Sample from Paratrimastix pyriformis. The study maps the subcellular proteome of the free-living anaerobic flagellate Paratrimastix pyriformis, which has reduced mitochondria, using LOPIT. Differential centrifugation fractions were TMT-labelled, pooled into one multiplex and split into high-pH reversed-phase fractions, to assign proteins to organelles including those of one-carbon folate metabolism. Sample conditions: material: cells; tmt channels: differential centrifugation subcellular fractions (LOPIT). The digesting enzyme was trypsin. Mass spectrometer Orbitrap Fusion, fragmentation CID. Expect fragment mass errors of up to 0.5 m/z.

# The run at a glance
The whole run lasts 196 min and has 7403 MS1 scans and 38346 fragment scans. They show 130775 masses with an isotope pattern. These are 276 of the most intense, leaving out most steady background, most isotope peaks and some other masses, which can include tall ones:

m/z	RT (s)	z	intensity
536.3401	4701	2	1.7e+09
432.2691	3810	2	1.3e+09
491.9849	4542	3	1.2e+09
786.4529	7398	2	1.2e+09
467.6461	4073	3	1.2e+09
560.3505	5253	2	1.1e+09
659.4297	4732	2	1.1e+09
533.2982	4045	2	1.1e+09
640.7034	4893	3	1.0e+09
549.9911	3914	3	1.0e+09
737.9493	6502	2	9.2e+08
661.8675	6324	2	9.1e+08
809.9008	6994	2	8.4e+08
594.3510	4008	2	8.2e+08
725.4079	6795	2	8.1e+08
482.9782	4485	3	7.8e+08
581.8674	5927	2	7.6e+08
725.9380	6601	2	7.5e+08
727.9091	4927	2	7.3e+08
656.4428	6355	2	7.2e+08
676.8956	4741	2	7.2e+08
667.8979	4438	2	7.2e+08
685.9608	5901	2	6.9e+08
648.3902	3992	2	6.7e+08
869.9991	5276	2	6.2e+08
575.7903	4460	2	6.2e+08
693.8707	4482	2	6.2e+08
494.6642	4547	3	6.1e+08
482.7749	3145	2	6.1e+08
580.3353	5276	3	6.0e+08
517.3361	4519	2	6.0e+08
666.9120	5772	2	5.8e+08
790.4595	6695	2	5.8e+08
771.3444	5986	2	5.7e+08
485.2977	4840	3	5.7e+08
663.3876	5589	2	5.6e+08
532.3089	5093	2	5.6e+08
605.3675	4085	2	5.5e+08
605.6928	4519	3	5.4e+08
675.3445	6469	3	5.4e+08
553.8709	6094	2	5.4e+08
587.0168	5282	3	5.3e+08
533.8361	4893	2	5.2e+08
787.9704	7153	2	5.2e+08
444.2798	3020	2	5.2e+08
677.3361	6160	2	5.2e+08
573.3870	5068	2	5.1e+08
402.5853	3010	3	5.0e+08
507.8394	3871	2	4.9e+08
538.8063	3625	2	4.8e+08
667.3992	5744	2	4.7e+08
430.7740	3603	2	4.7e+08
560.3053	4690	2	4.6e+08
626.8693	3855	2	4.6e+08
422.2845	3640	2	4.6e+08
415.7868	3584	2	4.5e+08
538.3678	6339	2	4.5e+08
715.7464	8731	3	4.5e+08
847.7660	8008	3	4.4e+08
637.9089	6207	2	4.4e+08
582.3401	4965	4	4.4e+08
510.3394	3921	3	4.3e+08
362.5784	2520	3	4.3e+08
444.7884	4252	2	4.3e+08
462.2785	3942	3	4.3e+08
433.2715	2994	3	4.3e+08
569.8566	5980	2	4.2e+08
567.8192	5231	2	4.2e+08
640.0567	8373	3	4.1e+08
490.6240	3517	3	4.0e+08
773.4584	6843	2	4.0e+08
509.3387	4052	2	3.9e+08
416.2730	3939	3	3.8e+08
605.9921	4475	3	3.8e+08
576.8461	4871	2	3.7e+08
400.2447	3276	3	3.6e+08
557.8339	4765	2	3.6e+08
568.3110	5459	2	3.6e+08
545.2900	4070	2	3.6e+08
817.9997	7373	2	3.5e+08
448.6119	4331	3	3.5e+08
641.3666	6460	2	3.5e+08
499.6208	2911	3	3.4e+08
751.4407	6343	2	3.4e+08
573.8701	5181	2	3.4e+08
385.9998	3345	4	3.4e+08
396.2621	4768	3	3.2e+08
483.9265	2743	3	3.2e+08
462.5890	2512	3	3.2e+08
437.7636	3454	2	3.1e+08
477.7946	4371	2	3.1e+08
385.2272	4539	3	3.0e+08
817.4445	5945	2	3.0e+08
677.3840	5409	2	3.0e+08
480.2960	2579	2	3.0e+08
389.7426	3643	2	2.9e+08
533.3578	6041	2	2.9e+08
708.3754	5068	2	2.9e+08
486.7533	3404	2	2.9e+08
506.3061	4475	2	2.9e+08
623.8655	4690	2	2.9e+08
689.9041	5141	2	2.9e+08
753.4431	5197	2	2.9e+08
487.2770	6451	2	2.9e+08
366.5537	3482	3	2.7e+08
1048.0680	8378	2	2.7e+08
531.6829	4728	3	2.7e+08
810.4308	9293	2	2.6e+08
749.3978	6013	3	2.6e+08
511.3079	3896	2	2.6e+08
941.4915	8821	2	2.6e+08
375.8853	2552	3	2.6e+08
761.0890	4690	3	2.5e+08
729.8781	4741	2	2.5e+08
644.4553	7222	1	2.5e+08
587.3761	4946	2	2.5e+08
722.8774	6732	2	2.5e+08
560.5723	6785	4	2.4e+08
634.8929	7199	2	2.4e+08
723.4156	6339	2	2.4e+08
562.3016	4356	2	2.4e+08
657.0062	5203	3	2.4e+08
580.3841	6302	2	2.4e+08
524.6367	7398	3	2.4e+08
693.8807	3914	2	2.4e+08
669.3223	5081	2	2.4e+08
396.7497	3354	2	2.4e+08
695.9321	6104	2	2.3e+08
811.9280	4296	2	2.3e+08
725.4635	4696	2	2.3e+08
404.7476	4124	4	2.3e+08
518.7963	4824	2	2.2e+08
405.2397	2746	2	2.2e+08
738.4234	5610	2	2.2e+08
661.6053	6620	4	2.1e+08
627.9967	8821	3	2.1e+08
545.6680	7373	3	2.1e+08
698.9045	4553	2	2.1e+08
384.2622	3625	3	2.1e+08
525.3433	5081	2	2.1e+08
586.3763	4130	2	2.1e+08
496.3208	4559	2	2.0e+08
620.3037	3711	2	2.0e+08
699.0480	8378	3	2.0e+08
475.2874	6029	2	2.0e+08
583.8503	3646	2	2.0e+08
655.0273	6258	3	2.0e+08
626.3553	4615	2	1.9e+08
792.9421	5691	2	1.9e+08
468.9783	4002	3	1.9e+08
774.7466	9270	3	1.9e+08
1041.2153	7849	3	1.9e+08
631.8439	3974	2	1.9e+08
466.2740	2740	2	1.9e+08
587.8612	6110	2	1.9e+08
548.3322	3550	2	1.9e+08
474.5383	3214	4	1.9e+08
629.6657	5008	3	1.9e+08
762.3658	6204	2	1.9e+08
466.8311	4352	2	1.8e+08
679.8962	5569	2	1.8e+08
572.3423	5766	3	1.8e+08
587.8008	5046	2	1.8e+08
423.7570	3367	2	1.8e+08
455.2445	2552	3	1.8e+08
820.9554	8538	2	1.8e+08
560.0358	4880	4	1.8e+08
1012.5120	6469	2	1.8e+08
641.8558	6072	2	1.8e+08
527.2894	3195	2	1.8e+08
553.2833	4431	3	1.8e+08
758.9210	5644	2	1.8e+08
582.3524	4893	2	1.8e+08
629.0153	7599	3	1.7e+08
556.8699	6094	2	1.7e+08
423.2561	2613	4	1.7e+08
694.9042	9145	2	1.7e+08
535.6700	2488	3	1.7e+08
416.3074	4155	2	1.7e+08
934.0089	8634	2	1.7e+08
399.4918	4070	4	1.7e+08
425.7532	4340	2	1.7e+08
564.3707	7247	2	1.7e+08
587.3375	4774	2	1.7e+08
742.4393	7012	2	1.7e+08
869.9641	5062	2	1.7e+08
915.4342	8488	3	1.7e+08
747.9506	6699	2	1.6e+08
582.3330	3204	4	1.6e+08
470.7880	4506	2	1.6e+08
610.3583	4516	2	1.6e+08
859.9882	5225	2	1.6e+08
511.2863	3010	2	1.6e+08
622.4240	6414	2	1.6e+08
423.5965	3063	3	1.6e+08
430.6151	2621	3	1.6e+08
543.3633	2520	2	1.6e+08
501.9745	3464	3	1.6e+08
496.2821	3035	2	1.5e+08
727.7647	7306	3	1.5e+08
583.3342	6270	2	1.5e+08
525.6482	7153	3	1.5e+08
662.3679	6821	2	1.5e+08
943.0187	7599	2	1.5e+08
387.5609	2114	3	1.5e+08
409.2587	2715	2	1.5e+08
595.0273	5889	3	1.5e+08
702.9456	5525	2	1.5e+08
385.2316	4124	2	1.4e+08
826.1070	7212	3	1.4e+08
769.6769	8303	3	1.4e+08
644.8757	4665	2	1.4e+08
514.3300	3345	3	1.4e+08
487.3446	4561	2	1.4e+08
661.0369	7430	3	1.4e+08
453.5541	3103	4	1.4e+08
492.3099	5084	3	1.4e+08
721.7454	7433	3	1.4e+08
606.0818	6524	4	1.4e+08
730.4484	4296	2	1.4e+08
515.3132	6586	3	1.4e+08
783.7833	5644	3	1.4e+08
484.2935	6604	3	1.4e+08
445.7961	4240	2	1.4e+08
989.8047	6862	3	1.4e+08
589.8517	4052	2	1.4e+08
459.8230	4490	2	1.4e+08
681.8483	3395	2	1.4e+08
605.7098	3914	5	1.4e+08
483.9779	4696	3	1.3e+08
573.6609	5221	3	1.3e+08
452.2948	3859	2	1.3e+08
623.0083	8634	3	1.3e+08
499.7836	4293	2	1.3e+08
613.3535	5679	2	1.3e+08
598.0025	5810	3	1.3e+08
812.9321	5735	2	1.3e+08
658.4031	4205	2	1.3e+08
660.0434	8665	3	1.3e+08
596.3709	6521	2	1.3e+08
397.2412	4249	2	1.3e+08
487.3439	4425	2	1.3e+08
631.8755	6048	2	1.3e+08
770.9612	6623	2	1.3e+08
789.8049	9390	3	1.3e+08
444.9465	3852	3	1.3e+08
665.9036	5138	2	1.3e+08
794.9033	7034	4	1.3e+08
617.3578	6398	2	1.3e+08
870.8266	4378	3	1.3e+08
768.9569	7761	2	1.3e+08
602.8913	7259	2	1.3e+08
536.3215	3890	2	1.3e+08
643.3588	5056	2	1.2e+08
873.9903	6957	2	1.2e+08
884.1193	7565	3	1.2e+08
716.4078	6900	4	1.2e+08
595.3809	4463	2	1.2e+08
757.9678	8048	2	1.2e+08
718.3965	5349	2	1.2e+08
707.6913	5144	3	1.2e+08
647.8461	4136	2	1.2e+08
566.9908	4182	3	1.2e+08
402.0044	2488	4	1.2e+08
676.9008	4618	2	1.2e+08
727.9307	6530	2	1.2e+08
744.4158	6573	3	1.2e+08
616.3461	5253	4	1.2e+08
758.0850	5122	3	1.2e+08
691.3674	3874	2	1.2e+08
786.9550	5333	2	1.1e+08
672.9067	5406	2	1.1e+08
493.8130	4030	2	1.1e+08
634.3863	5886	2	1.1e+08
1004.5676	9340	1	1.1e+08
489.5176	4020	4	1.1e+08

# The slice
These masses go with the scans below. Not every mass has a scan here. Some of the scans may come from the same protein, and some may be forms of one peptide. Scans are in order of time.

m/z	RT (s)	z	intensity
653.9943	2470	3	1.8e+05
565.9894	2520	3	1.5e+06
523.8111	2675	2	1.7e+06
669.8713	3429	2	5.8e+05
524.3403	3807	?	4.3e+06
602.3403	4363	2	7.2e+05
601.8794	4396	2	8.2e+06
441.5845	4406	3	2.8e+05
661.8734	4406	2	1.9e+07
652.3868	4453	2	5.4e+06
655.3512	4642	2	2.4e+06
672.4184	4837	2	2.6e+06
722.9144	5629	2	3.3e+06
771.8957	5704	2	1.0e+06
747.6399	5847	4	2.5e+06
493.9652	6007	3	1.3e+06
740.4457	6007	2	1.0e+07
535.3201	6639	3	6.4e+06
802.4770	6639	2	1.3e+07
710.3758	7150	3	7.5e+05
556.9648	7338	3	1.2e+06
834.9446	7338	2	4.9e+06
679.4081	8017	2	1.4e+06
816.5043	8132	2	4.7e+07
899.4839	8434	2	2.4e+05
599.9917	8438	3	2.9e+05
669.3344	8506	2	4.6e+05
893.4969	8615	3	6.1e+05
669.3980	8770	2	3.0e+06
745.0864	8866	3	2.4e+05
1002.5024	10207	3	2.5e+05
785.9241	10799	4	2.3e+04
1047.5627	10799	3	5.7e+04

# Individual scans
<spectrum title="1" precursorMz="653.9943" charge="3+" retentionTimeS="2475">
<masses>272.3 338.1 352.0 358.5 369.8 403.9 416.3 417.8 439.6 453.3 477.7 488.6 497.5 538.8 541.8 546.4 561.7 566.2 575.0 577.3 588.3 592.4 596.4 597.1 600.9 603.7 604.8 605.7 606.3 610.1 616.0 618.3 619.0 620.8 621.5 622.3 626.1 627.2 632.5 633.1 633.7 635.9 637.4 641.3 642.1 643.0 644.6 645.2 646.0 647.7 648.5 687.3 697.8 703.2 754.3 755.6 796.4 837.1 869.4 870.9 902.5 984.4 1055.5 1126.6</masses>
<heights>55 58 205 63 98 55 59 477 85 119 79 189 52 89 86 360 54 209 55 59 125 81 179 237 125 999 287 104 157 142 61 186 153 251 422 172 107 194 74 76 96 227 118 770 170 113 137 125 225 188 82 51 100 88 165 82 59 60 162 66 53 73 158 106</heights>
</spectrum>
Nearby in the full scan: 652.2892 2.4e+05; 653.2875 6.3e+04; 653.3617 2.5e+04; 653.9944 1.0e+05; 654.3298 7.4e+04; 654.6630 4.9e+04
Fragment assignments:
| m/z | ion |
|---|---|
| 641.3 | y(6) |
| 754.3 | y(7) |
| 869.4 | y(8) |
| 984.4 | y(9) |
| 1055.5 | y(10) |
| 1126.6 | y(11) |
| 697.8 | y(13)^2+ |
| 566.2 | b(3) |
| 703.2 | b(4) |
| 352.0 | b(4)^2+ |
| 417.8 | b(5)^2+ |
| 453.3 | b(6)^2+ |
| 546.4 | b(8)^2+ |
| 603.7 | b(9)^2+ |
| 642.1 | y(6) iso1 |
Best match: [TMT6plex]-QAHHMAADDIPASNPR
Posterior probability: 99%
Other possibilities: none
Source protein: Uncharacterized protein (PAPYR_5081, A0ABQ8UQP4)

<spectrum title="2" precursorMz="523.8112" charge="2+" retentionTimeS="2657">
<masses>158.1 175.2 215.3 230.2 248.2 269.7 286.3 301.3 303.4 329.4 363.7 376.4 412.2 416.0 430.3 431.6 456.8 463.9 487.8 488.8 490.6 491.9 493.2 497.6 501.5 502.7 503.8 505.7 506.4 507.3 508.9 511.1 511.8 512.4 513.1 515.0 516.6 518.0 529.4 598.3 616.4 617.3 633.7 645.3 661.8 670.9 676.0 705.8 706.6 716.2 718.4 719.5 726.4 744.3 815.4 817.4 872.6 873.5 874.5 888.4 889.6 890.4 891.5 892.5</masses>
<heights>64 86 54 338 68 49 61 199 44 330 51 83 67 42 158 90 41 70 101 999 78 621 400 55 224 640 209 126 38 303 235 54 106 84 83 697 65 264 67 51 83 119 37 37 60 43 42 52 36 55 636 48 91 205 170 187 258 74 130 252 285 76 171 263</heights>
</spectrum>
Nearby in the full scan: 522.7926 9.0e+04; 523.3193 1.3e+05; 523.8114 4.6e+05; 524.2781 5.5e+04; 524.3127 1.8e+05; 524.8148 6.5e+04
Fragment assignments:
| m/z | ion |
|---|---|
| 175.2 | y(1) |
| 303.4 | y(3) |
| 617.3 | y(6) |
| 718.4 | y(7) |
| 329.4 | b(1) |
| 430.3 | b(2) |
| 529.4 | b(3) |
| 616.4 | b(4) |
| 744.3 | b(5) |
| 815.4 | b(6) |
| 872.6 | b(7) |
| 158.1 | y(1)-17 |
| 215.3 | y(2)-17 |
| 286.3 | y(3)-17 |
| 412.2 | b(2)-18 |
| 598.3 | b(4)-18 |
| 726.4 | b(5)-18 |
| 301.3 | a(1) |
| 501.5 | a(3) |
| 515.0 | precursor-18^2+ |
| 719.5 | y(7) iso1 |
| 873.5 | b(7) iso1 |
Best match: [TMT6plex]-VTVSQAGR
Posterior probability: 99%
Other possibilities: none
Source protein: MmpL efflux pump (PAPYR_11017, A0ABQ8U8Y6)

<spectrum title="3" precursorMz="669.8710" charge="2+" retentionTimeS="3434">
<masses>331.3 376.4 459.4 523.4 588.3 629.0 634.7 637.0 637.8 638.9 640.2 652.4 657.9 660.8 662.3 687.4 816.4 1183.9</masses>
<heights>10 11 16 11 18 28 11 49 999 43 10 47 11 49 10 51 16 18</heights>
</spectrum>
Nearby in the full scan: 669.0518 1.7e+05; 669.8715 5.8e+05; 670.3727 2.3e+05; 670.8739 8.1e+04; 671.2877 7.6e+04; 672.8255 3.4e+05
Fragment assignments:
| m/z | ion |
|---|---|
| 376.4 | y(1) |
| 523.4 | y(2) |
| 652.4 | y(3) |
| 331.3 | b(1) |
| 687.4 | b(4) |
| 660.8 | precursor-18^2+ |
Best match: [TMT6plex]-TQLDEM[Oxidation]K[TMT6plex]
Posterior probability: 90%
Other possibilities: none
Source protein: COP9 signalosome complex subunit 7b (PAPYR_3874, A0ABQ8ULT3)

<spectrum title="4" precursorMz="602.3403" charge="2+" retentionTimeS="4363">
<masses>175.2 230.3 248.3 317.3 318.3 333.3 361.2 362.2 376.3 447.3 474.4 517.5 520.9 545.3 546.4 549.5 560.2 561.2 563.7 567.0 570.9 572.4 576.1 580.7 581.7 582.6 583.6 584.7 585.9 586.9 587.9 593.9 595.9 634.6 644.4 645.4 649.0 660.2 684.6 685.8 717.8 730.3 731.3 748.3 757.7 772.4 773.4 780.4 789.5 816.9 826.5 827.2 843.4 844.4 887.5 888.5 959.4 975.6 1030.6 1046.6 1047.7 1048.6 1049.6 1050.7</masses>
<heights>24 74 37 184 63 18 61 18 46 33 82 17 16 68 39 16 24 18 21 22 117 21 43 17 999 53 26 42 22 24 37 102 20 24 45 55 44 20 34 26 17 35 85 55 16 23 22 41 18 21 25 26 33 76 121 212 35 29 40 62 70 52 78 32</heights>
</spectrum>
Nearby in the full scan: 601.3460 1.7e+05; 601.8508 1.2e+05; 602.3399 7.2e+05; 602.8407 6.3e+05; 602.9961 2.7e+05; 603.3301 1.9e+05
Fragment assignments:
| m/z | ion |
|---|---|
| 175.2 | y(1) |
| 317.3 | y(3) |
| 730.3 | y(7) |
| 843.4 | y(8) |
| 361.2 | b(1) |
| 474.4 | b(2) |
| 545.3 | b(3) |
| 644.4 | b(4) |
| 772.4 | b(5) |
| 887.5 | b(6) |
| 826.5 | y(8)-17 |
| 362.2 | b(1) iso1 |
Best match: [TMT6plex]-MIAVQDAAR
Posterior probability: 90%
Other possibilities: none
Source protein: Bardet-Biedl syndrome 7 protein (PAPYR_61, A0ABQ8UZR5)

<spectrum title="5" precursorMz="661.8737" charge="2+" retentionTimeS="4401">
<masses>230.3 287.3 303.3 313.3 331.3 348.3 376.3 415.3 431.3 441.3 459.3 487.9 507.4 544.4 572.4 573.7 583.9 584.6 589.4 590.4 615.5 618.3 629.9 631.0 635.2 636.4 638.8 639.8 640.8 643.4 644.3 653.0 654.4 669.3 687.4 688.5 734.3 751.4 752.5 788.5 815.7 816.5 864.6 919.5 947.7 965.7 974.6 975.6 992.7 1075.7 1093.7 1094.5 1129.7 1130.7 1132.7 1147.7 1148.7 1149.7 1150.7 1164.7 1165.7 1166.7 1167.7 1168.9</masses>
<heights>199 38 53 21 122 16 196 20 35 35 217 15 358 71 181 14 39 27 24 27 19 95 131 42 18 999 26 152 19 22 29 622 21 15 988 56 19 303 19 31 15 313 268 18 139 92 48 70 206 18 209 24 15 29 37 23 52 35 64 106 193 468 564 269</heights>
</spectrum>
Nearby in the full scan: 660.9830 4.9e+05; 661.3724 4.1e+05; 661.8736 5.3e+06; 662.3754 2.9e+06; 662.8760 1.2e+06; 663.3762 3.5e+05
Relative to scan 3, the neutral mass is about 15.99 Da lighter. Recurring here: scan 3's b(1), b(4) and y(1). Moved by the same mass: scan 3's y(2) to 507.4, y(3) to 636.4.
Fragment assignments:
| m/z | ion |
|---|---|
| 376.3 | y(1) |
| 507.4 | y(2) |
| 636.4 | y(3) |
| 751.4 | y(4) |
| 864.6 | y(5) |
| 992.7 | y(6) |
| 331.3 | b(1) |
| 459.3 | b(2) |
| 572.4 | b(3) |
| 687.4 | b(4) |
| 816.5 | b(5) |
| 947.7 | b(6) |
| 618.3 | y(3)-18 |
| 974.6 | y(6)-18 |
| 975.6 | y(6)-17 |
| 441.3 | b(2)-18 |
| 303.3 | a(1) |
| 431.3 | a(2) |
| 544.4 | a(3) |
| 788.5 | a(5) |
| 653.0 | precursor-18^2+ |
| 688.5 | b(4) iso1 |
| 752.5 | y(4) iso1 |
Best match: [TMT6plex]-TQLDEMK[TMT6plex]
Posterior probability: 99%
Other possibilities: none
Source protein: COP9 signalosome complex subunit 7b (PAPYR_3874, A0ABQ8ULT3)

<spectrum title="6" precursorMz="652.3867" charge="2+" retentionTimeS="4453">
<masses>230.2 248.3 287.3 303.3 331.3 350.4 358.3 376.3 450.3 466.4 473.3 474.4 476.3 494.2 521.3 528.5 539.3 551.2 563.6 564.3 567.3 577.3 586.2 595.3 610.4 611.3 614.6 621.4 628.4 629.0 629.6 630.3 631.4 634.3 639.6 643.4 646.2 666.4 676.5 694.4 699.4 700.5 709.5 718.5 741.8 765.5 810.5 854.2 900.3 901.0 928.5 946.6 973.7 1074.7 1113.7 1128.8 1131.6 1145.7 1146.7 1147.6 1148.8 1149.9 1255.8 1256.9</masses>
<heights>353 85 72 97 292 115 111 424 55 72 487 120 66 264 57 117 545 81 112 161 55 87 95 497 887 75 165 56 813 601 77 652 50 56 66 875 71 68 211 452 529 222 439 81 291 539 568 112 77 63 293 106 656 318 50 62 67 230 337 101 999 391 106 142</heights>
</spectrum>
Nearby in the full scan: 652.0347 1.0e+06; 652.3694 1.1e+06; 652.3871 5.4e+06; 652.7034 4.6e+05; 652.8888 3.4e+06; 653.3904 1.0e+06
Fragment assignments:
| m/z | ion |
|---|---|
| 376.3 | y(1) |
| 539.3 | y(2) |
| 610.4 | y(3) |
| 709.5 | y(4) |
| 810.5 | y(5) |
| 973.7 | y(6) |
| 331.3 | b(1) |
| 494.2 | b(2) |
| 595.3 | b(3) |
| 694.4 | b(4) |
| 765.5 | b(5) |
| 928.5 | b(6) |
| 358.3 | y(1)-18 |
| 521.3 | y(2)-18 |
| 476.3 | b(2)-18 |
| 577.3 | b(3)-18 |
| 303.3 | a(1) |
| 466.4 | a(2) |
| 567.3 | a(3) |
| 666.4 | a(4) |
| 643.4 | precursor-18^2+ |
| 611.3 | y(3) iso1 |
Best match: [TMT6plex]-TYTVAYK[TMT6plex]
Posterior probability: 99%
Other possibilities: none
Source protein: Uncharacterized protein (PAPYR_5081, A0ABQ8UQP4)

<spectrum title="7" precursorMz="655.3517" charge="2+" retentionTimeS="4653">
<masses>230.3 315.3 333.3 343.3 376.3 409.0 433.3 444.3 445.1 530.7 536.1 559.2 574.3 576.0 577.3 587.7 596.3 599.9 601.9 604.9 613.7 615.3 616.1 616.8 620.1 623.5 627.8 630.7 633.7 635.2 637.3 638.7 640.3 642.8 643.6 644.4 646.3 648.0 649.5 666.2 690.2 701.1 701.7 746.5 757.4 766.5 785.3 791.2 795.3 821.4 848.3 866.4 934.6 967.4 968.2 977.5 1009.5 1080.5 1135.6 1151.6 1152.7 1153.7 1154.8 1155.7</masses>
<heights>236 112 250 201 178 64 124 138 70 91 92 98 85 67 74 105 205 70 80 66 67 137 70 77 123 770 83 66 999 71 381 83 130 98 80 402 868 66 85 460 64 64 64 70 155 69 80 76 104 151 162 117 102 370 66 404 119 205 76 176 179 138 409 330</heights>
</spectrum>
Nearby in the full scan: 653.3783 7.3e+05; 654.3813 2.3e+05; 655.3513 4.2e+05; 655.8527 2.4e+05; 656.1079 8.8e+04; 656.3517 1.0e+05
Fragment assignments:
| m/z | ion |
|---|---|
| 333.3 | y(3) |
| 666.2 | y(6) |
| 795.3 | y(7) |
| 866.4 | y(8) |
| 967.4 | y(9) |
| 343.3 | b(1) |
| 444.3 | b(2) |
| 644.4 | b(4) |
| 977.5 | b(7) |
| 1135.6 | b(9) |
| 315.3 | a(1) |
| 848.3 | b(6) or y(8)-18 |
| 646.3 | precursor-18^2+ |
Best match: [TMT6plex]-LTAEGFEGTR
Posterior probability: 99%
Other possibilities: none
Source protein: Uncharacterized protein (PAPYR_6410, A0ABQ8UFI7)

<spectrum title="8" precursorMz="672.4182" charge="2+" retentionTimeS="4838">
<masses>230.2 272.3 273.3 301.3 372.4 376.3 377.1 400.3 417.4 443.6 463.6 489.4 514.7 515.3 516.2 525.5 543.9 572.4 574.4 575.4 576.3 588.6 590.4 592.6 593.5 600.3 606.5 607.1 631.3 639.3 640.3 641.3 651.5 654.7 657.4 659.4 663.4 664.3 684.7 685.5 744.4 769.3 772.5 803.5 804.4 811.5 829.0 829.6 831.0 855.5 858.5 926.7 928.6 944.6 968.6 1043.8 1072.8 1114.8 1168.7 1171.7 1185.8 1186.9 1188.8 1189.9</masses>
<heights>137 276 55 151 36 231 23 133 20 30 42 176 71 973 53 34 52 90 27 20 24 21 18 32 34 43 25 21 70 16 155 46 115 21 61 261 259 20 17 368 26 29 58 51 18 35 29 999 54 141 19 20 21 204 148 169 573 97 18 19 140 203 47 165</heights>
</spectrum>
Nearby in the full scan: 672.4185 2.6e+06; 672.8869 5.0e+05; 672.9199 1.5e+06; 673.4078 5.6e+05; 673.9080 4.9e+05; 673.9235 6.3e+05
Fragment assignments:
| m/z | ion |
|---|---|
| 376.3 | y(1) |
| 489.4 | y(2) |
| 588.6 | y(3) |
| 685.5 | y(4) |
| 772.5 | y(5) |
| 829.6 | y(6) |
| 944.6 | y(7) |
| 1043.8 | y(8) |
| 301.3 | b(1) |
| 400.3 | b(2) |
| 515.3 | b(3) |
| 572.4 | b(4) |
| 659.4 | b(5) |
| 855.5 | b(7) |
| 968.6 | b(8) |
| 811.5 | y(6)-18 |
| 372.4 | a(2) |
| 663.4 | precursor-18^2+ |
| 516.2 | b(3) iso1 |
Best match: [TMT6plex]-AVDGSPVLK[TMT6plex]
Posterior probability: 99%
Other possibilities: none
Source protein: Uncharacterized protein (PAPYR_10625, A0ABQ8UBA2)

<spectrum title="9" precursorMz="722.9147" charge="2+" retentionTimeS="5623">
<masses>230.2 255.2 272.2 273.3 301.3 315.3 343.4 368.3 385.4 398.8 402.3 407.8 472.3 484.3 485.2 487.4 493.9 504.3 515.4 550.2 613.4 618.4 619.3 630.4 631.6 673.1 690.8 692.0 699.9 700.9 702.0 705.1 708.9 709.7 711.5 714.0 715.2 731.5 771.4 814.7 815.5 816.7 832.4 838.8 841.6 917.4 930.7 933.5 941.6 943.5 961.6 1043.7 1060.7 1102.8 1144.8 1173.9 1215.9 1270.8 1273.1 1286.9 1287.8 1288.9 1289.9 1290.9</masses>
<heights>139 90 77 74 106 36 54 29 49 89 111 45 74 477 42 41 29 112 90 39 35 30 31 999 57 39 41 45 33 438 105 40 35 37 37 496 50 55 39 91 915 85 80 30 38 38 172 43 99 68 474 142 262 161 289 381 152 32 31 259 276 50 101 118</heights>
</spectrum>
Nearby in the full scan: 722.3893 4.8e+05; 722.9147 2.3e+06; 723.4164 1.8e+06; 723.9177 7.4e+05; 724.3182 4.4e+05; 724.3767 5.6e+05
Fragment assignments:
| m/z | ion |
|---|---|
| 272.2 | y(2) |
| 385.4 | y(3) |
| 484.3 | y(4) |
| 815.5 | y(7) |
| 930.7 | y(8) |
| 1043.7 | y(9) |
| 1144.8 | y(10) |
| 301.3 | b(1) |
| 402.3 | b(2) |
| 515.4 | b(3) |
| 630.4 | b(4) |
| 731.5 | b(5) |
| 832.4 | b(6) |
| 961.6 | b(7) |
| 1060.7 | b(8) |
| 1173.9 | b(9) |
| 1270.8 | b(10) |
| 255.2 | y(2)-17 |
| 368.3 | y(3)-17 |
| 814.7 | b(6)-18 |
| 943.5 | b(7)-18 |
| 487.4 | a(3) |
| 933.5 | a(7) |
| 714.0 | precursor-18^2+ |
| 485.2 | y(4) iso1 |
| 816.7 | y(7) iso1 |
Best match: [TMT6plex]-ATLDTTEVLPR
Posterior probability: 99%
Other possibilities: none
Source protein: MmpL efflux pump (PAPYR_11017, A0ABQ8U8Y6)

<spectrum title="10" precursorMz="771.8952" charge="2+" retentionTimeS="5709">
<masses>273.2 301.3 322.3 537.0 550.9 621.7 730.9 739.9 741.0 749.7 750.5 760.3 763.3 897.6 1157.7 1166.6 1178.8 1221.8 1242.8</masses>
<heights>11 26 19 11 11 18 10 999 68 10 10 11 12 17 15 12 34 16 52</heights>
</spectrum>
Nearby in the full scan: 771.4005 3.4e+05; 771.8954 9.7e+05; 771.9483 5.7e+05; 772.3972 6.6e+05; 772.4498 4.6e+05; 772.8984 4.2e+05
Fragment assignments:
| m/z | ion |
|---|---|
| 322.3 | y(2) |
Best match: [TMT6plex]-M[Oxidation]VGGEIYPEFR
Posterior probability: 60%
Other possibilities: none
Source protein: Uncharacterized protein (PAPYR_10625, A0ABQ8UBA2), if the peptide is right

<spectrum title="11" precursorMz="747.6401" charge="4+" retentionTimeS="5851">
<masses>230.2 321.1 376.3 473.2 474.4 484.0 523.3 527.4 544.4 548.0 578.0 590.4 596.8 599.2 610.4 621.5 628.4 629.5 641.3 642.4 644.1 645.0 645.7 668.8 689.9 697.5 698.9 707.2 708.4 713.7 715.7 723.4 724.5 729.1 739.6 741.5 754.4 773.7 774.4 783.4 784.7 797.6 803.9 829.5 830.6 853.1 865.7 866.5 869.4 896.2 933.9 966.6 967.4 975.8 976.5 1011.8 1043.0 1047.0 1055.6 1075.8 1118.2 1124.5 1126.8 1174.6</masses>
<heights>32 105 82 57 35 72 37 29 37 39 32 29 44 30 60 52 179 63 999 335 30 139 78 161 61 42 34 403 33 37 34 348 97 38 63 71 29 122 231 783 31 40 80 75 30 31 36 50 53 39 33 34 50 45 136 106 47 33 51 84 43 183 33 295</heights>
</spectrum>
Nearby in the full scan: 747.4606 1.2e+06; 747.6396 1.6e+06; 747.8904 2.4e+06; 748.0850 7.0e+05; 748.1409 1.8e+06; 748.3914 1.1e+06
Against scan 1, the neutral mass is about 1027.57 Da heavier. The peaks in common include scan 1's y(6), y(7), y(8) and y(10).
Fragment assignments:
| m/z | ion |
|---|---|
| 473.2 | y(4) |
| 544.4 | y(5) |
| 641.3 | y(6) |
| 321.1 | y(6)^2+ |
| 754.4 | y(7) |
| 869.4 | y(8) |
| 1055.6 | y(10) |
| 1011.8 | y(19)^2+ |
| 1047.0 | y(20)^2+ |
| 1075.8 | y(21)^2+ |
| 1124.5 | y(22)^2+ |
| 527.4 | b(3) |
| 628.4 | b(4) |
| 741.5 | b(5) |
| 966.6 | b(8) |
| 729.1 | b(13)^2+ |
| 797.6 | b(14)^2+ |
| 707.2 | b(19)^3+ |
| 1174.6 | b(21)^2+ |
| 783.4 | b(21)^3+ |
| 610.4 | b(4)-18 |
| 723.4 | b(5)-18 |
| 645.0 | b(17)^3+ or y(18)-18^3+ |
| 668.8 | b(18)^3+ or y(19)-18^3+ |
| 629.5 | b(4) iso1 |
| 642.4 | y(6) iso1 |
| 724.5 | b(5)-18 iso1 |
Best match: [TMT6plex]-LIATLPGAAGYQAHHMAADDIPASNPR
Posterior probability: 99%
Other possibilities: none
Source protein: Uncharacterized protein (PAPYR_5081, A0ABQ8UQP4)

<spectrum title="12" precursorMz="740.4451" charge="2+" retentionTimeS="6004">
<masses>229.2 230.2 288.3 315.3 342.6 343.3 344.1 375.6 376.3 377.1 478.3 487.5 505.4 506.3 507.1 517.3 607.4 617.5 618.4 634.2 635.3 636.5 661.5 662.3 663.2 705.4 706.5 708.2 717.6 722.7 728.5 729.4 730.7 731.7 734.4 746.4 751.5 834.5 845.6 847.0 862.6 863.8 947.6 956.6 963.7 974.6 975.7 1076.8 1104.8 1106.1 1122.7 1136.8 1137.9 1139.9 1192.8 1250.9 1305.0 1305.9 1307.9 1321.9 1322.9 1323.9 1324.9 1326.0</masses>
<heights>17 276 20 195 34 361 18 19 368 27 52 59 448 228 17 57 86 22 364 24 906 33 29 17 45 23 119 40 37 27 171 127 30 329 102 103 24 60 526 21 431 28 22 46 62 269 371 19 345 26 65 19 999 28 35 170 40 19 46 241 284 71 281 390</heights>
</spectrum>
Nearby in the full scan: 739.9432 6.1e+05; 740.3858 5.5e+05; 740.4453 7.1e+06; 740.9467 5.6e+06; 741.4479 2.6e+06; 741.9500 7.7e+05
Fragment assignments:
| m/z | ion |
|---|---|
| 376.3 | y(1) |
| 505.4 | y(2) |
| 618.4 | y(3) |
| 746.4 | y(4) |
| 845.6 | y(5) |
| 974.6 | y(6) |
| 1137.9 | y(7) |
| 343.3 | b(1) |
| 506.3 | b(2) |
| 635.3 | b(3) |
| 734.4 | b(4) |
| 862.6 | b(5) |
| 975.7 | b(6) |
| 1104.8 | b(7) |
| 728.5 | y(4)-18 |
| 956.6 | y(6)-18 |
| 315.3 | a(1) |
| 478.3 | a(2) |
| 607.4 | a(3) |
| 706.5 | a(4) |
| 834.5 | a(5) |
| 947.6 | a(6) |
| 731.7 | precursor-18^2+ |
| 507.1 | b(2) iso1 |
| 636.5 | b(3) iso1 |
Best match: [TMT6plex]-IYEVQIEK[TMT6plex]
Posterior probability: 99%
Other possibilities: none
Source protein: Charged multivesicular body protein 4b (PAPYR_754, A0ABQ8UWB9)

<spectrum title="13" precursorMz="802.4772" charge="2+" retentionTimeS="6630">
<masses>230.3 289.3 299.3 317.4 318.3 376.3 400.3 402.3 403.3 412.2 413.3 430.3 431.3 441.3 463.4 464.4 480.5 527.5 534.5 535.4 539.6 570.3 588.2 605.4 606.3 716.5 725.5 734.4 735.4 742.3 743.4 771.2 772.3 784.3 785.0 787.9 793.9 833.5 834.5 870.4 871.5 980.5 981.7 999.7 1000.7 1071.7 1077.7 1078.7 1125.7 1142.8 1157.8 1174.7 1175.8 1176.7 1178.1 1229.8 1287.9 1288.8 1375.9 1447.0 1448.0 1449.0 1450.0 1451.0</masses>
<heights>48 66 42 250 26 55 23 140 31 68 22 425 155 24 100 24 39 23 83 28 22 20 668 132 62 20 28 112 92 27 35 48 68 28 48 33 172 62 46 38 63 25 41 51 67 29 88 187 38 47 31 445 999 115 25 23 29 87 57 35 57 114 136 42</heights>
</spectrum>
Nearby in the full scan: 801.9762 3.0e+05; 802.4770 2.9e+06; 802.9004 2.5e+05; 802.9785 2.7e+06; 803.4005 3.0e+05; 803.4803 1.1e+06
Fragment assignments:
| m/z | ion |
|---|---|
| 376.3 | y(1) |
| 463.4 | y(2) |
| 534.5 | y(3) |
| 605.4 | y(4) |
| 734.4 | y(5) |
| 833.5 | y(6) |
| 1077.7 | y(8) |
| 1174.7 | y(9) |
| 588.2 | y(9)^2+ |
| 1287.9 | y(10) |
| 317.4 | b(1) |
| 430.3 | b(2) |
| 527.5 | b(3) |
| 999.7 | b(7) |
| 716.5 | y(5)-18 |
| 412.2 | b(2)-18 |
| 981.7 | b(7)-18 |
| 289.3 | a(1) |
| 402.3 | a(2) |
| 431.3 | b(2) iso1 |
| 464.4 | y(2) iso1 |
| 535.4 | y(3) iso1 |
Best match: [TMT6plex]-SLPPFVEAASK[TMT6plex]
Posterior probability: 99%
Other possibilities: none
Source protein: COP9 signalosome complex subunit 7b (PAPYR_3874, A0ABQ8ULT3)

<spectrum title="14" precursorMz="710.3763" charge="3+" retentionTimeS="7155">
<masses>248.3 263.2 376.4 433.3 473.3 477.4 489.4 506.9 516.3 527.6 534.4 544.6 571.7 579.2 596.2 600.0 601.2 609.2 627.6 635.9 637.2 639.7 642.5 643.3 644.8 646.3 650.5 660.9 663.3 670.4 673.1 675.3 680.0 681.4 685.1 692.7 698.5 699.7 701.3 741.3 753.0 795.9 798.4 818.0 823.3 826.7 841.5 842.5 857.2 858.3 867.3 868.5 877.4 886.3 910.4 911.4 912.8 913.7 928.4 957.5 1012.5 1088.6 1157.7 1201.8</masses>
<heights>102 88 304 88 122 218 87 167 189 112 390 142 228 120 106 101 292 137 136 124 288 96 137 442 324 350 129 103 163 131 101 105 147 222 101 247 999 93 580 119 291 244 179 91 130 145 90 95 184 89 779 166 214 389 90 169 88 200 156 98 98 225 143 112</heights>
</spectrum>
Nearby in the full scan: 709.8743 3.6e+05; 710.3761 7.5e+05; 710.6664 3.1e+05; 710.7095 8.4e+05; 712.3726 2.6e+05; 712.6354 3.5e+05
Fragment assignments:
| m/z | ion |
|---|---|
| 376.4 | y(1) |
| 477.4 | y(2) |
| 534.4 | y(3) |
| 681.4 | y(4) |
| 841.5 | y(5) |
| 928.4 | y(6) |
| 957.5 | b(8) |
| 1088.6 | b(9) |
| 1201.8 | b(10) |
| 644.8 | b(11)^2+ |
| 798.4 | b(13)^2+ |
| 877.4 | b(15)^2+ |
| 635.9 | b(11)-18^2+ |
| 818.0 | b(14)-18^2+ |
Best match: [TMT6plex]-VVVGDNSGMLSC[Carbamidomethyl]FGTK[TMT6plex]
Posterior probability: 99%
Other possibilities: none
Source protein: Bardet-Biedl syndrome 7 protein (PAPYR_61, A0ABQ8UZR5)

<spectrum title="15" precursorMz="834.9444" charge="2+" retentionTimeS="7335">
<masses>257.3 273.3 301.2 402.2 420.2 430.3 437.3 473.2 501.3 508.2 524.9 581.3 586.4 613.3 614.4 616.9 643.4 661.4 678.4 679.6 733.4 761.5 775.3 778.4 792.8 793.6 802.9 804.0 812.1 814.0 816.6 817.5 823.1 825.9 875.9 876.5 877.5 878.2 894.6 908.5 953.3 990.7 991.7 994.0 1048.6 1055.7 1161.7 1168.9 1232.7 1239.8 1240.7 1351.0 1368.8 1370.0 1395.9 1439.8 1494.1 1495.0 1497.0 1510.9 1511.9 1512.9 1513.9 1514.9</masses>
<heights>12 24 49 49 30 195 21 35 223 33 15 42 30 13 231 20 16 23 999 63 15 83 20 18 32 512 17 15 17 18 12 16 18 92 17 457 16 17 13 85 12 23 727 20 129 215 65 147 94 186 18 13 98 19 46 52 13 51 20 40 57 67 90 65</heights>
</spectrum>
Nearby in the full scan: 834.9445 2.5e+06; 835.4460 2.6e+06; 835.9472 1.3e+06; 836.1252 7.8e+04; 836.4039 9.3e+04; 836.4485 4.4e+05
Fragment assignments:
| m/z | ion |
|---|---|
| 437.3 | y(3) |
| 508.2 | y(4) |
| 678.4 | y(6) |
| 793.6 | y(7) |
| 908.5 | y(8) |
| 1055.7 | y(9) |
| 1168.9 | y(10) |
| 1239.8 | y(11) |
| 1368.8 | y(12) |
| 301.2 | b(1) |
| 430.3 | b(2) |
| 501.3 | b(3) |
| 614.4 | b(4) |
| 761.5 | b(5) |
| 876.5 | b(6) |
| 991.7 | b(7) |
| 1048.6 | b(8) |
| 1161.7 | b(9) |
| 1232.7 | b(10) |
| 1395.9 | b(11) |
| 1495.0 | b(12) |
| 420.2 | y(3)-17 |
| 661.4 | y(6)-17 |
| 273.3 | a(1) |
| 402.2 | a(2) |
| 473.2 | a(3) |
| 586.4 | a(4) |
| 825.9 | precursor-18^2+ |
| 679.6 | y(6) iso1 |
| 877.5 | b(6) iso1 |
| 1240.7 | y(11) iso1 |
| 1370.0 | y(12) iso1 |
Best match: [TMT6plex]-AEAIFDDGIAYVR
Posterior probability: 99%
Other possibilities: none
Source protein: Spermidine synthase (PAPYR_4153, A0ABQ8UKM0)

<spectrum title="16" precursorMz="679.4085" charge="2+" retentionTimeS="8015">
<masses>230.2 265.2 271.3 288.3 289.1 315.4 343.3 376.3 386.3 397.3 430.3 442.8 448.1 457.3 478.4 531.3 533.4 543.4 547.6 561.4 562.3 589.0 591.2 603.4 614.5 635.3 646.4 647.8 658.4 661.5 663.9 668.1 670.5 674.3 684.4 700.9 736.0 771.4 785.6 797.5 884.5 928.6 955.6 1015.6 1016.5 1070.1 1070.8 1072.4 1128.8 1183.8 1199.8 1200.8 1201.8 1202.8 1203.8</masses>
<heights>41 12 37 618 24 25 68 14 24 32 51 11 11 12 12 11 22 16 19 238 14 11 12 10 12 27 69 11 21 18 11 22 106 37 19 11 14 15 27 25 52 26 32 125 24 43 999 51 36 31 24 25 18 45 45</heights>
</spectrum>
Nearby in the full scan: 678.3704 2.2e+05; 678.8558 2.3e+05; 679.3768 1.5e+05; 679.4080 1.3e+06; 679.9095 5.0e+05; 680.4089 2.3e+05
Fragment assignments:
| m/z | ion |
|---|---|
| 288.3 | y(2) |
| 797.5 | y(7) |
| 928.6 | y(8) |
| 1015.6 | y(9) |
| 343.3 | b(1) |
| 430.3 | b(2) |
| 561.4 | b(3) |
| 674.3 | b(4) |
| 884.5 | b(6) |
| 955.6 | b(7) |
| 1070.8 | b(8) |
| 1183.8 | b(9) |
| 271.3 | y(2)-17 |
| 386.3 | y(3)-17 |
| 315.4 | a(1) |
| 533.4 | a(3) |
| 646.4 | a(4) |
| 670.5 | precursor-18^2+ |
| 562.3 | b(3) iso1 |
| 1016.5 | y(9) iso1 |
Best match: [TMT6plex]-LSMLPIADLR
Posterior probability: 99%
Other possibilities: none
Source protein: Uncharacterized protein (PAPYR_6410, A0ABQ8UFI7)

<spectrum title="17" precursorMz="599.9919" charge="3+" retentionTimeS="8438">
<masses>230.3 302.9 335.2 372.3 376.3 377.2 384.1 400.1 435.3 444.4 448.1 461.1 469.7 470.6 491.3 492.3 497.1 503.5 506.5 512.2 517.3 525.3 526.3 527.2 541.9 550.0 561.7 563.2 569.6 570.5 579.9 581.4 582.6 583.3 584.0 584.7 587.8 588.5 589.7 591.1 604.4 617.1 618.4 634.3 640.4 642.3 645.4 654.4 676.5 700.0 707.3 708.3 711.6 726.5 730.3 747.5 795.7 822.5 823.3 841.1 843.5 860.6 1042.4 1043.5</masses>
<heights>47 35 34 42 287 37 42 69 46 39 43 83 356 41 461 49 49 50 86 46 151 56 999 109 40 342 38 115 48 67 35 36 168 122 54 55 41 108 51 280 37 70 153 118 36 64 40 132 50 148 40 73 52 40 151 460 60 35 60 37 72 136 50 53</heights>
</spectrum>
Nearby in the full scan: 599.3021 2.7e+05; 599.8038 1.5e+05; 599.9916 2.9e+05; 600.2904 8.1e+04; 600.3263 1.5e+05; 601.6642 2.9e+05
Fragment assignments:
| m/z | ion |
|---|---|
| 376.3 | y(1) |
| 491.3 | y(2) |
| 604.4 | y(3) |
| 469.7 | y(6)^2+ |
| 526.3 | y(7)^2+ |
| 583.3 | y(8)^2+ |
| 618.4 | y(9)^2+ |
| 700.0 | y(10)^2+ |
| 400.1 | b(4) |
| 563.2 | b(5) |
| 634.3 | b(6) |
| 747.5 | b(7) |
| 860.6 | b(8) |
| 654.4 | b(12)^2+ |
| 517.3 | y(7)-18^2+ |
| 730.3 | b(7)-17 |
| 377.2 | y(1) iso1 |
| 492.3 | y(2) iso1 |
Best match: ADNVYALLGNYLDK[TMT6plex]
Posterior probability: 99%
Other possibilities: none
Source protein: Uncharacterized protein (PAPYR_5081, A0ABQ8UQP4)

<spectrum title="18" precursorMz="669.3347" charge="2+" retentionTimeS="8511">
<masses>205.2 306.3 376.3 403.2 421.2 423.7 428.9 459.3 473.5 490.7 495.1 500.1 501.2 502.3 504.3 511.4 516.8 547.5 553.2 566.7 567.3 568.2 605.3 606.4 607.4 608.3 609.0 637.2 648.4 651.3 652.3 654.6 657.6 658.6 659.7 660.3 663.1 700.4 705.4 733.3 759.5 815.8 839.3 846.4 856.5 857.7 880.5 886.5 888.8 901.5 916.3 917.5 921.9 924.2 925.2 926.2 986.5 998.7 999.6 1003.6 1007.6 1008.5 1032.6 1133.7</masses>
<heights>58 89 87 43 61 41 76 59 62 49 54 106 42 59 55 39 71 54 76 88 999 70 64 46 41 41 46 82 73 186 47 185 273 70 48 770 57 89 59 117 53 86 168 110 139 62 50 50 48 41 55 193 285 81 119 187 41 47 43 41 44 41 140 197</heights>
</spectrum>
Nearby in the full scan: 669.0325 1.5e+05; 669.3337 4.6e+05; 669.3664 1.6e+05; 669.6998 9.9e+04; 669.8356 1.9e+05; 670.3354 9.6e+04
Fragment assignments: no assignments
Best match: none found

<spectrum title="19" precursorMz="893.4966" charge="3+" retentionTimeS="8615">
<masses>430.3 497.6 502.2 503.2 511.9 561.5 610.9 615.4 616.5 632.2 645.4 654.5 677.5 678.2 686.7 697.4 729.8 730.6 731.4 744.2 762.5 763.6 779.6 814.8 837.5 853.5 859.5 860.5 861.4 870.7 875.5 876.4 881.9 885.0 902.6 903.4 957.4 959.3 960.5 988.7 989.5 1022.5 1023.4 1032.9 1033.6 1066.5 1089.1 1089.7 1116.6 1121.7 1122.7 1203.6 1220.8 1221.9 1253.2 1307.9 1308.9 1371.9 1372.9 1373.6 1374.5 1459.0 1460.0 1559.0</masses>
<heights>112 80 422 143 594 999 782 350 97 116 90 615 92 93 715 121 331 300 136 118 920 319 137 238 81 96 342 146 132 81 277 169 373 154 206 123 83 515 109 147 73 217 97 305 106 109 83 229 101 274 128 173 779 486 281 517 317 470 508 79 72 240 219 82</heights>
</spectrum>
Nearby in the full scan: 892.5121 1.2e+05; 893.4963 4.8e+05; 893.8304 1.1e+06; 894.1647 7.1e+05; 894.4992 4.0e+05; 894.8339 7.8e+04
Fragment assignments:
| m/z | ion |
|---|---|
| 502.2 | y(4) |
| 615.4 | y(5) |
| 762.5 | y(6) |
| 875.5 | y(7) |
| 988.7 | y(8) |
| 1116.6 | y(9) |
| 1371.9 | y(12) |
| 686.7 | y(12)^2+ |
| 1459.0 | y(13) |
| 729.8 | y(13)^2+ |
| 779.6 | y(14)^2+ |
| 859.5 | b(6) |
| 1022.5 | b(7) |
| 1121.7 | b(8) |
| 1220.8 | b(9) |
| 1307.9 | b(10) |
| 902.6 | b(15)^2+ |
| 959.3 | b(16)^2+ |
| 1032.9 | b(17)^2+ |
| 1089.1 | b(18)^2+ |
| 1203.6 | b(20)^2+ or b(9)-17 |
| 503.2 | y(4) iso1 |
| 616.5 | y(5) iso1 |
| 763.6 | y(6) iso1 |
| 860.5 | b(6) iso1 |
| 876.4 | y(7) iso1 |
| 989.5 | y(8) iso1 |
| 1023.4 | b(7) iso1 |
| 1122.7 | b(8) iso1 |
| 1221.9 | b(9) iso1 |
| 1308.9 | b(10) iso1 |
| 1460.0 | y(13) iso1 |
Best match: [TMT6plex]-ETATVQYVVSPGTQLIFLNNVR
Posterior probability: 99%
Other possibilities: none
Source protein: Uncharacterized protein (PAPYR_10625, A0ABQ8UBA2)

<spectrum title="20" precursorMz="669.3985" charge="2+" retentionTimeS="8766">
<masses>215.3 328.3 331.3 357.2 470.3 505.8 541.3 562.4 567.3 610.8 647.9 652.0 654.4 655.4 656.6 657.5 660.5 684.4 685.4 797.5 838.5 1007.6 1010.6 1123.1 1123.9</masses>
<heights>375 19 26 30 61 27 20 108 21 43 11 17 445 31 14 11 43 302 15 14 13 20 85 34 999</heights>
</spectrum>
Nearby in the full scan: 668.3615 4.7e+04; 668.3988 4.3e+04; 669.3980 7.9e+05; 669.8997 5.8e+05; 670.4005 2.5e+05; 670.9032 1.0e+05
Fragment assignments:
| m/z | ion |
|---|---|
| 215.3 | y(2) |
| 328.3 | y(3) |
| 684.4 | y(7) |
| 797.5 | y(8) |
| 1007.6 | y(10) |
| 331.3 | b(1) |
| 541.3 | b(3) |
| 654.4 | b(4) |
| 838.5 | b(6) |
| 1010.6 | b(8) |
| 562.4 | b(9)^2+ |
| 660.5 | precursor-18^2+ |
| 655.4 | b(4) iso1 |
| 685.4 | y(7) iso1 |
Best match: [TMT6plex]-TPLIPSGDLPV
Posterior probability: 99%
Other possibilities: none
Source protein: MmpL efflux pump (PAPYR_11017, A0ABQ8U8Y6)

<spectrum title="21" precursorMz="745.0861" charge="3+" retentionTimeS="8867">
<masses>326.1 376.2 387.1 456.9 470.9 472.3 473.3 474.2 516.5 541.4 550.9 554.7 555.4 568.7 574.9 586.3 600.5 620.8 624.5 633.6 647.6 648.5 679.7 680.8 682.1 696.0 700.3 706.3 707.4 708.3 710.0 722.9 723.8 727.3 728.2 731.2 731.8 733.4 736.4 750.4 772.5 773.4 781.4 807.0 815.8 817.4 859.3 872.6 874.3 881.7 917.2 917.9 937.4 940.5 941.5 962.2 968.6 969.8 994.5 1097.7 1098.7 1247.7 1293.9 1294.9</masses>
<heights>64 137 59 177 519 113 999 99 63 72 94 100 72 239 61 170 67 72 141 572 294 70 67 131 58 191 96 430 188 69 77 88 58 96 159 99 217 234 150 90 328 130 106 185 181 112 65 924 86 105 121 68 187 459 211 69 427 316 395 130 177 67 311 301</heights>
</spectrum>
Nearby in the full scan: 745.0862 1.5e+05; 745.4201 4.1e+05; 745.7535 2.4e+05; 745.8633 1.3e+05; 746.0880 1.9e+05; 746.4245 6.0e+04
Fragment assignments:
| m/z | ion |
|---|---|
| 516.5 | y(4) |
| 968.6 | y(8) |
| 1097.7 | y(9) |
| 1293.9 | y(11) |
| 647.6 | y(11)^2+ |
| 881.7 | y(15)^2+ |
| 472.3 | b(2) |
| 706.3 | b(4) |
| 940.5 | b(6) |
| 470.9 | b(6)^2+ |
| 568.7 | b(8)^2+ |
| 633.6 | b(9)^2+ |
| 859.3 | b(13)^2+ |
| 917.2 | b(14)^2+ |
| 872.6 | y(15)-18^2+ |
| 1247.7 | b(9)-18 |
| 624.5 | b(9)-18^2+ |
| 707.4 | b(4) iso1 |
| 941.5 | b(6) iso1 |
| 969.8 | y(8) iso1 |
| 1294.9 | y(11) iso1 |
Best match: [TMT6plex]-ELSFPHPVEPLLEDLIR
Posterior probability: 98%
Other possibilities: none
Source protein: Calcium/calmodulin-dependent protein kinase kinase 2 (PAPYR_780, A0ABQ8UUG0)

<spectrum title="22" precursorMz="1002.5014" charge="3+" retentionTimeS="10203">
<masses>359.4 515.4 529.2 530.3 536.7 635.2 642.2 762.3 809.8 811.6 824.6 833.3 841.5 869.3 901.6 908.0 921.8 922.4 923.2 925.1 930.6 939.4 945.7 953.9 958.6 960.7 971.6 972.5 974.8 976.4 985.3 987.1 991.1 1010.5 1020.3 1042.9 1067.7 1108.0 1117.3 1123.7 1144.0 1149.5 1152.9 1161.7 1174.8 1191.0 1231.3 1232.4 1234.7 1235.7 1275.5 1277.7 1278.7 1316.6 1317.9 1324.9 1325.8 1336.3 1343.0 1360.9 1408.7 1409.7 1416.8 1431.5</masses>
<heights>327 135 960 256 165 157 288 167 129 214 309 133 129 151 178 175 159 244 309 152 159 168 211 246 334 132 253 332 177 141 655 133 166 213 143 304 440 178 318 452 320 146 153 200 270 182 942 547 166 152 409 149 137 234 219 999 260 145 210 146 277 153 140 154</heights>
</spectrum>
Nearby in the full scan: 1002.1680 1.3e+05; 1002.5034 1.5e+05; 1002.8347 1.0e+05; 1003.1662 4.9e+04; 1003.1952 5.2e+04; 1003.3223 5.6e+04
Fragment assignments: no assignments
Best match: no reliable match

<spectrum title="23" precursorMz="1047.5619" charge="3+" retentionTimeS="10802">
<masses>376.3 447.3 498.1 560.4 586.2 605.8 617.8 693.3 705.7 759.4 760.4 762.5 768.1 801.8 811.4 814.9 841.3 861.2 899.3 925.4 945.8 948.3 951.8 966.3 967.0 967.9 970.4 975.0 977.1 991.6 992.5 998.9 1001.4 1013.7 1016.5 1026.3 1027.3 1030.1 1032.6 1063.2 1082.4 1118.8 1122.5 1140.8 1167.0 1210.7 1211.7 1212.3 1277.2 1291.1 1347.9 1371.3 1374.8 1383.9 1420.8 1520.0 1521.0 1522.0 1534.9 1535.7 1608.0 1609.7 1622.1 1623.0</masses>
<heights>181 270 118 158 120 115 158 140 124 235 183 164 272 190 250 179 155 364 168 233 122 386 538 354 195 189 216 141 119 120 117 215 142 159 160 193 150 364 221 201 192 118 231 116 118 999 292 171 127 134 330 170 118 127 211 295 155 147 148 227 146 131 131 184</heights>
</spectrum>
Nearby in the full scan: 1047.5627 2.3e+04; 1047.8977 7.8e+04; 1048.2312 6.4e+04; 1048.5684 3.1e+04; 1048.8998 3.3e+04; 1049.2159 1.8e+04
Fragment assignments:
| m/z | ion |
|---|---|
| 376.3 | y(1) |
| 447.3 | y(2) |
| 560.4 | y(3) |
| 948.3 | y(6) |
| 1118.8 | y(8) |
| 1534.9 | y(12) |
| 768.1 | y(12)^2+ |
| 811.4 | y(13)^2+ |
| 861.2 | y(14)^2+ |
| 966.3 | y(16)^2+ |
| 1030.1 | y(17)^2+ |
| 693.3 | b(5) |
| 1082.4 | b(8) |
| 1210.7 | b(9) |
| 1420.8 | b(11) |
| 1520.0 | b(12) |
| 1140.8 | b(20)^2+ |
| 1291.1 | b(22)^2+ |
| 1347.9 | b(23)^2+ |
| 1211.7 | b(9) iso1 |
| 1521.0 | b(12) iso1 |
Best match: [TMT6plex]-GTAAYFELQPIVSPFGDGISDWIAK[TMT6plex]
Posterior probability: 99%
Other possibilities: none
Source protein: MmpL efflux pump (PAPYR_11017, A0ABQ8U8Y6)

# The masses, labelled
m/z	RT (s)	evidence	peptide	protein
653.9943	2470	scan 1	[TMT6plex]-QAHHMAADDIPASNPR	Uncharacterized protein (A0ABQ8UQP4)
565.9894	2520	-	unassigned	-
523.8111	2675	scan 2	[TMT6plex]-VTVSQAGR	MmpL efflux pump (A0ABQ8U8Y6)
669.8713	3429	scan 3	[TMT6plex]-TQLDEM[Oxidation]K[TMT6plex]	COP9 signalosome complex subunit 7b (A0ABQ8ULT3)
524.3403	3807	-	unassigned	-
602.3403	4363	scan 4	[TMT6plex]-MIAVQDAAR	Bardet-Biedl syndrome 7 protein (A0ABQ8UZR5)
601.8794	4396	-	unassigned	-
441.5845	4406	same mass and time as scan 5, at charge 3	[TMT6plex]-TQLDEMK[TMT6plex]	COP9 signalosome complex subunit 7b (A0ABQ8ULT3)
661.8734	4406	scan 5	[TMT6plex]-TQLDEMK[TMT6plex]	COP9 signalosome complex subunit 7b (A0ABQ8ULT3)
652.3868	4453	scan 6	[TMT6plex]-TYTVAYK[TMT6plex]	Uncharacterized protein (A0ABQ8UQP4)
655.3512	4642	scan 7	[TMT6plex]-LTAEGFEGTR	Uncharacterized protein (A0ABQ8UFI7)
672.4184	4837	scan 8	[TMT6plex]-AVDGSPVLK[TMT6plex]	Uncharacterized protein (A0ABQ8UBA2)
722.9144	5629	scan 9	[TMT6plex]-ATLDTTEVLPR	MmpL efflux pump (A0ABQ8U8Y6)
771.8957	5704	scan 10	[TMT6plex]-M[Oxidation]VGGEIYPEFR (uncertain)	Uncharacterized protein (A0ABQ8UBA2), if the peptide is right
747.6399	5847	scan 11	[TMT6plex]-LIATLPGAAGYQAHHMAADDIPASNPR	Uncharacterized protein (A0ABQ8UQP4)
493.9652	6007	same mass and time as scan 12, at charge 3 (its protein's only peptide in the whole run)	[TMT6plex]-IYEVQIEK[TMT6plex]	Charged multivesicular body protein 4b (A0ABQ8UWB9) (rests on one peptide)
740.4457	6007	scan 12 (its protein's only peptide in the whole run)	[TMT6plex]-IYEVQIEK[TMT6plex]	Charged multivesicular body protein 4b (A0ABQ8UWB9) (rests on one peptide)
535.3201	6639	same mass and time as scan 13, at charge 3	[TMT6plex]-SLPPFVEAASK[TMT6plex]	COP9 signalosome complex subunit 7b (A0ABQ8ULT3)
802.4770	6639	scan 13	[TMT6plex]-SLPPFVEAASK[TMT6plex]	COP9 signalosome complex subunit 7b (A0ABQ8ULT3)
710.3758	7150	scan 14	[TMT6plex]-VVVGDNSGMLSC[Carbamidomethyl]FGTK[TMT6plex]	Bardet-Biedl syndrome 7 protein (A0ABQ8UZR5)
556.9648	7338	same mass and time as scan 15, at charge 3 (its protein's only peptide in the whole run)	[TMT6plex]-AEAIFDDGIAYVR	Spermidine synthase (A0ABQ8UKM0) (rests on one peptide)
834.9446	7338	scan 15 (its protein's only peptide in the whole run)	[TMT6plex]-AEAIFDDGIAYVR	Spermidine synthase (A0ABQ8UKM0) (rests on one peptide)
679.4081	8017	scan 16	[TMT6plex]-LSMLPIADLR	Uncharacterized protein (A0ABQ8UFI7)
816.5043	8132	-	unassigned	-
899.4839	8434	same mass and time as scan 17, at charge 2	ADNVYALLGNYLDK[TMT6plex]	Uncharacterized protein (A0ABQ8UQP4)
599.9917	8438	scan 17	ADNVYALLGNYLDK[TMT6plex]	Uncharacterized protein (A0ABQ8UQP4)
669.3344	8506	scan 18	unassigned	-
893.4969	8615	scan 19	[TMT6plex]-ETATVQYVVSPGTQLIFLNNVR	Uncharacterized protein (A0ABQ8UBA2)
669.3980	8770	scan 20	[TMT6plex]-TPLIPSGDLPV	MmpL efflux pump (A0ABQ8U8Y6)
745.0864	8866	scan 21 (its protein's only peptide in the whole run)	[TMT6plex]-ELSFPHPVEPLLEDLIR	Calcium/calmodulin-dependent protein kinase kinase 2 (A0ABQ8UUG0) (rests on one peptide)
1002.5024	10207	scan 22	unassigned	-
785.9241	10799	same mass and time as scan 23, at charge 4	[TMT6plex]-GTAAYFELQPIVSPFGDGISDWIAK[TMT6plex]	MmpL efflux pump (A0ABQ8U8Y6)
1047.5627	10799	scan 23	[TMT6plex]-GTAAYFELQPIVSPFGDGISDWIAK[TMT6plex]	MmpL efflux pump (A0ABQ8U8Y6)

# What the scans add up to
- Scans 1, 6, 11 and 17: 4 peptides of Uncharacterized protein (PAPYR_5081, A0ABQ8UQP4). These scans cover residues 16-36 and 82-108 of its 235 residues.
- Scans 2, 9, 20 and 23: 4 peptides of MmpL efflux pump (PAPYR_11017, A0ABQ8U8Y6). These scans cover residues 517-524, 720-730, 861-885 and 1227-1237 of its 1237 residues.
- Scans 3, 5 and 13: 2 peptides of COP9 signalosome complex subunit 7b (PAPYR_3874, A0ABQ8ULT3). These scans cover residues 8-18 and 209-215 of its 262 residues.
- Scans 4 and 14: 2 peptides of Bardet-Biedl syndrome 7 protein (PAPYR_61, A0ABQ8UZR5). These scans cover residues 39-54 and 364-372 of its 814 residues.
- Scans 7 and 16: 2 peptides of Uncharacterized protein (PAPYR_6410, A0ABQ8UFI7). These scans cover residues 525-544 of its 731 residues.
- Scans 8 and 19: 2 peptides of Uncharacterized protein (PAPYR_10625, A0ABQ8UBA2). These scans cover residues 780-801 and 827-835 of its 919 residues. Scan 10 may belong here too.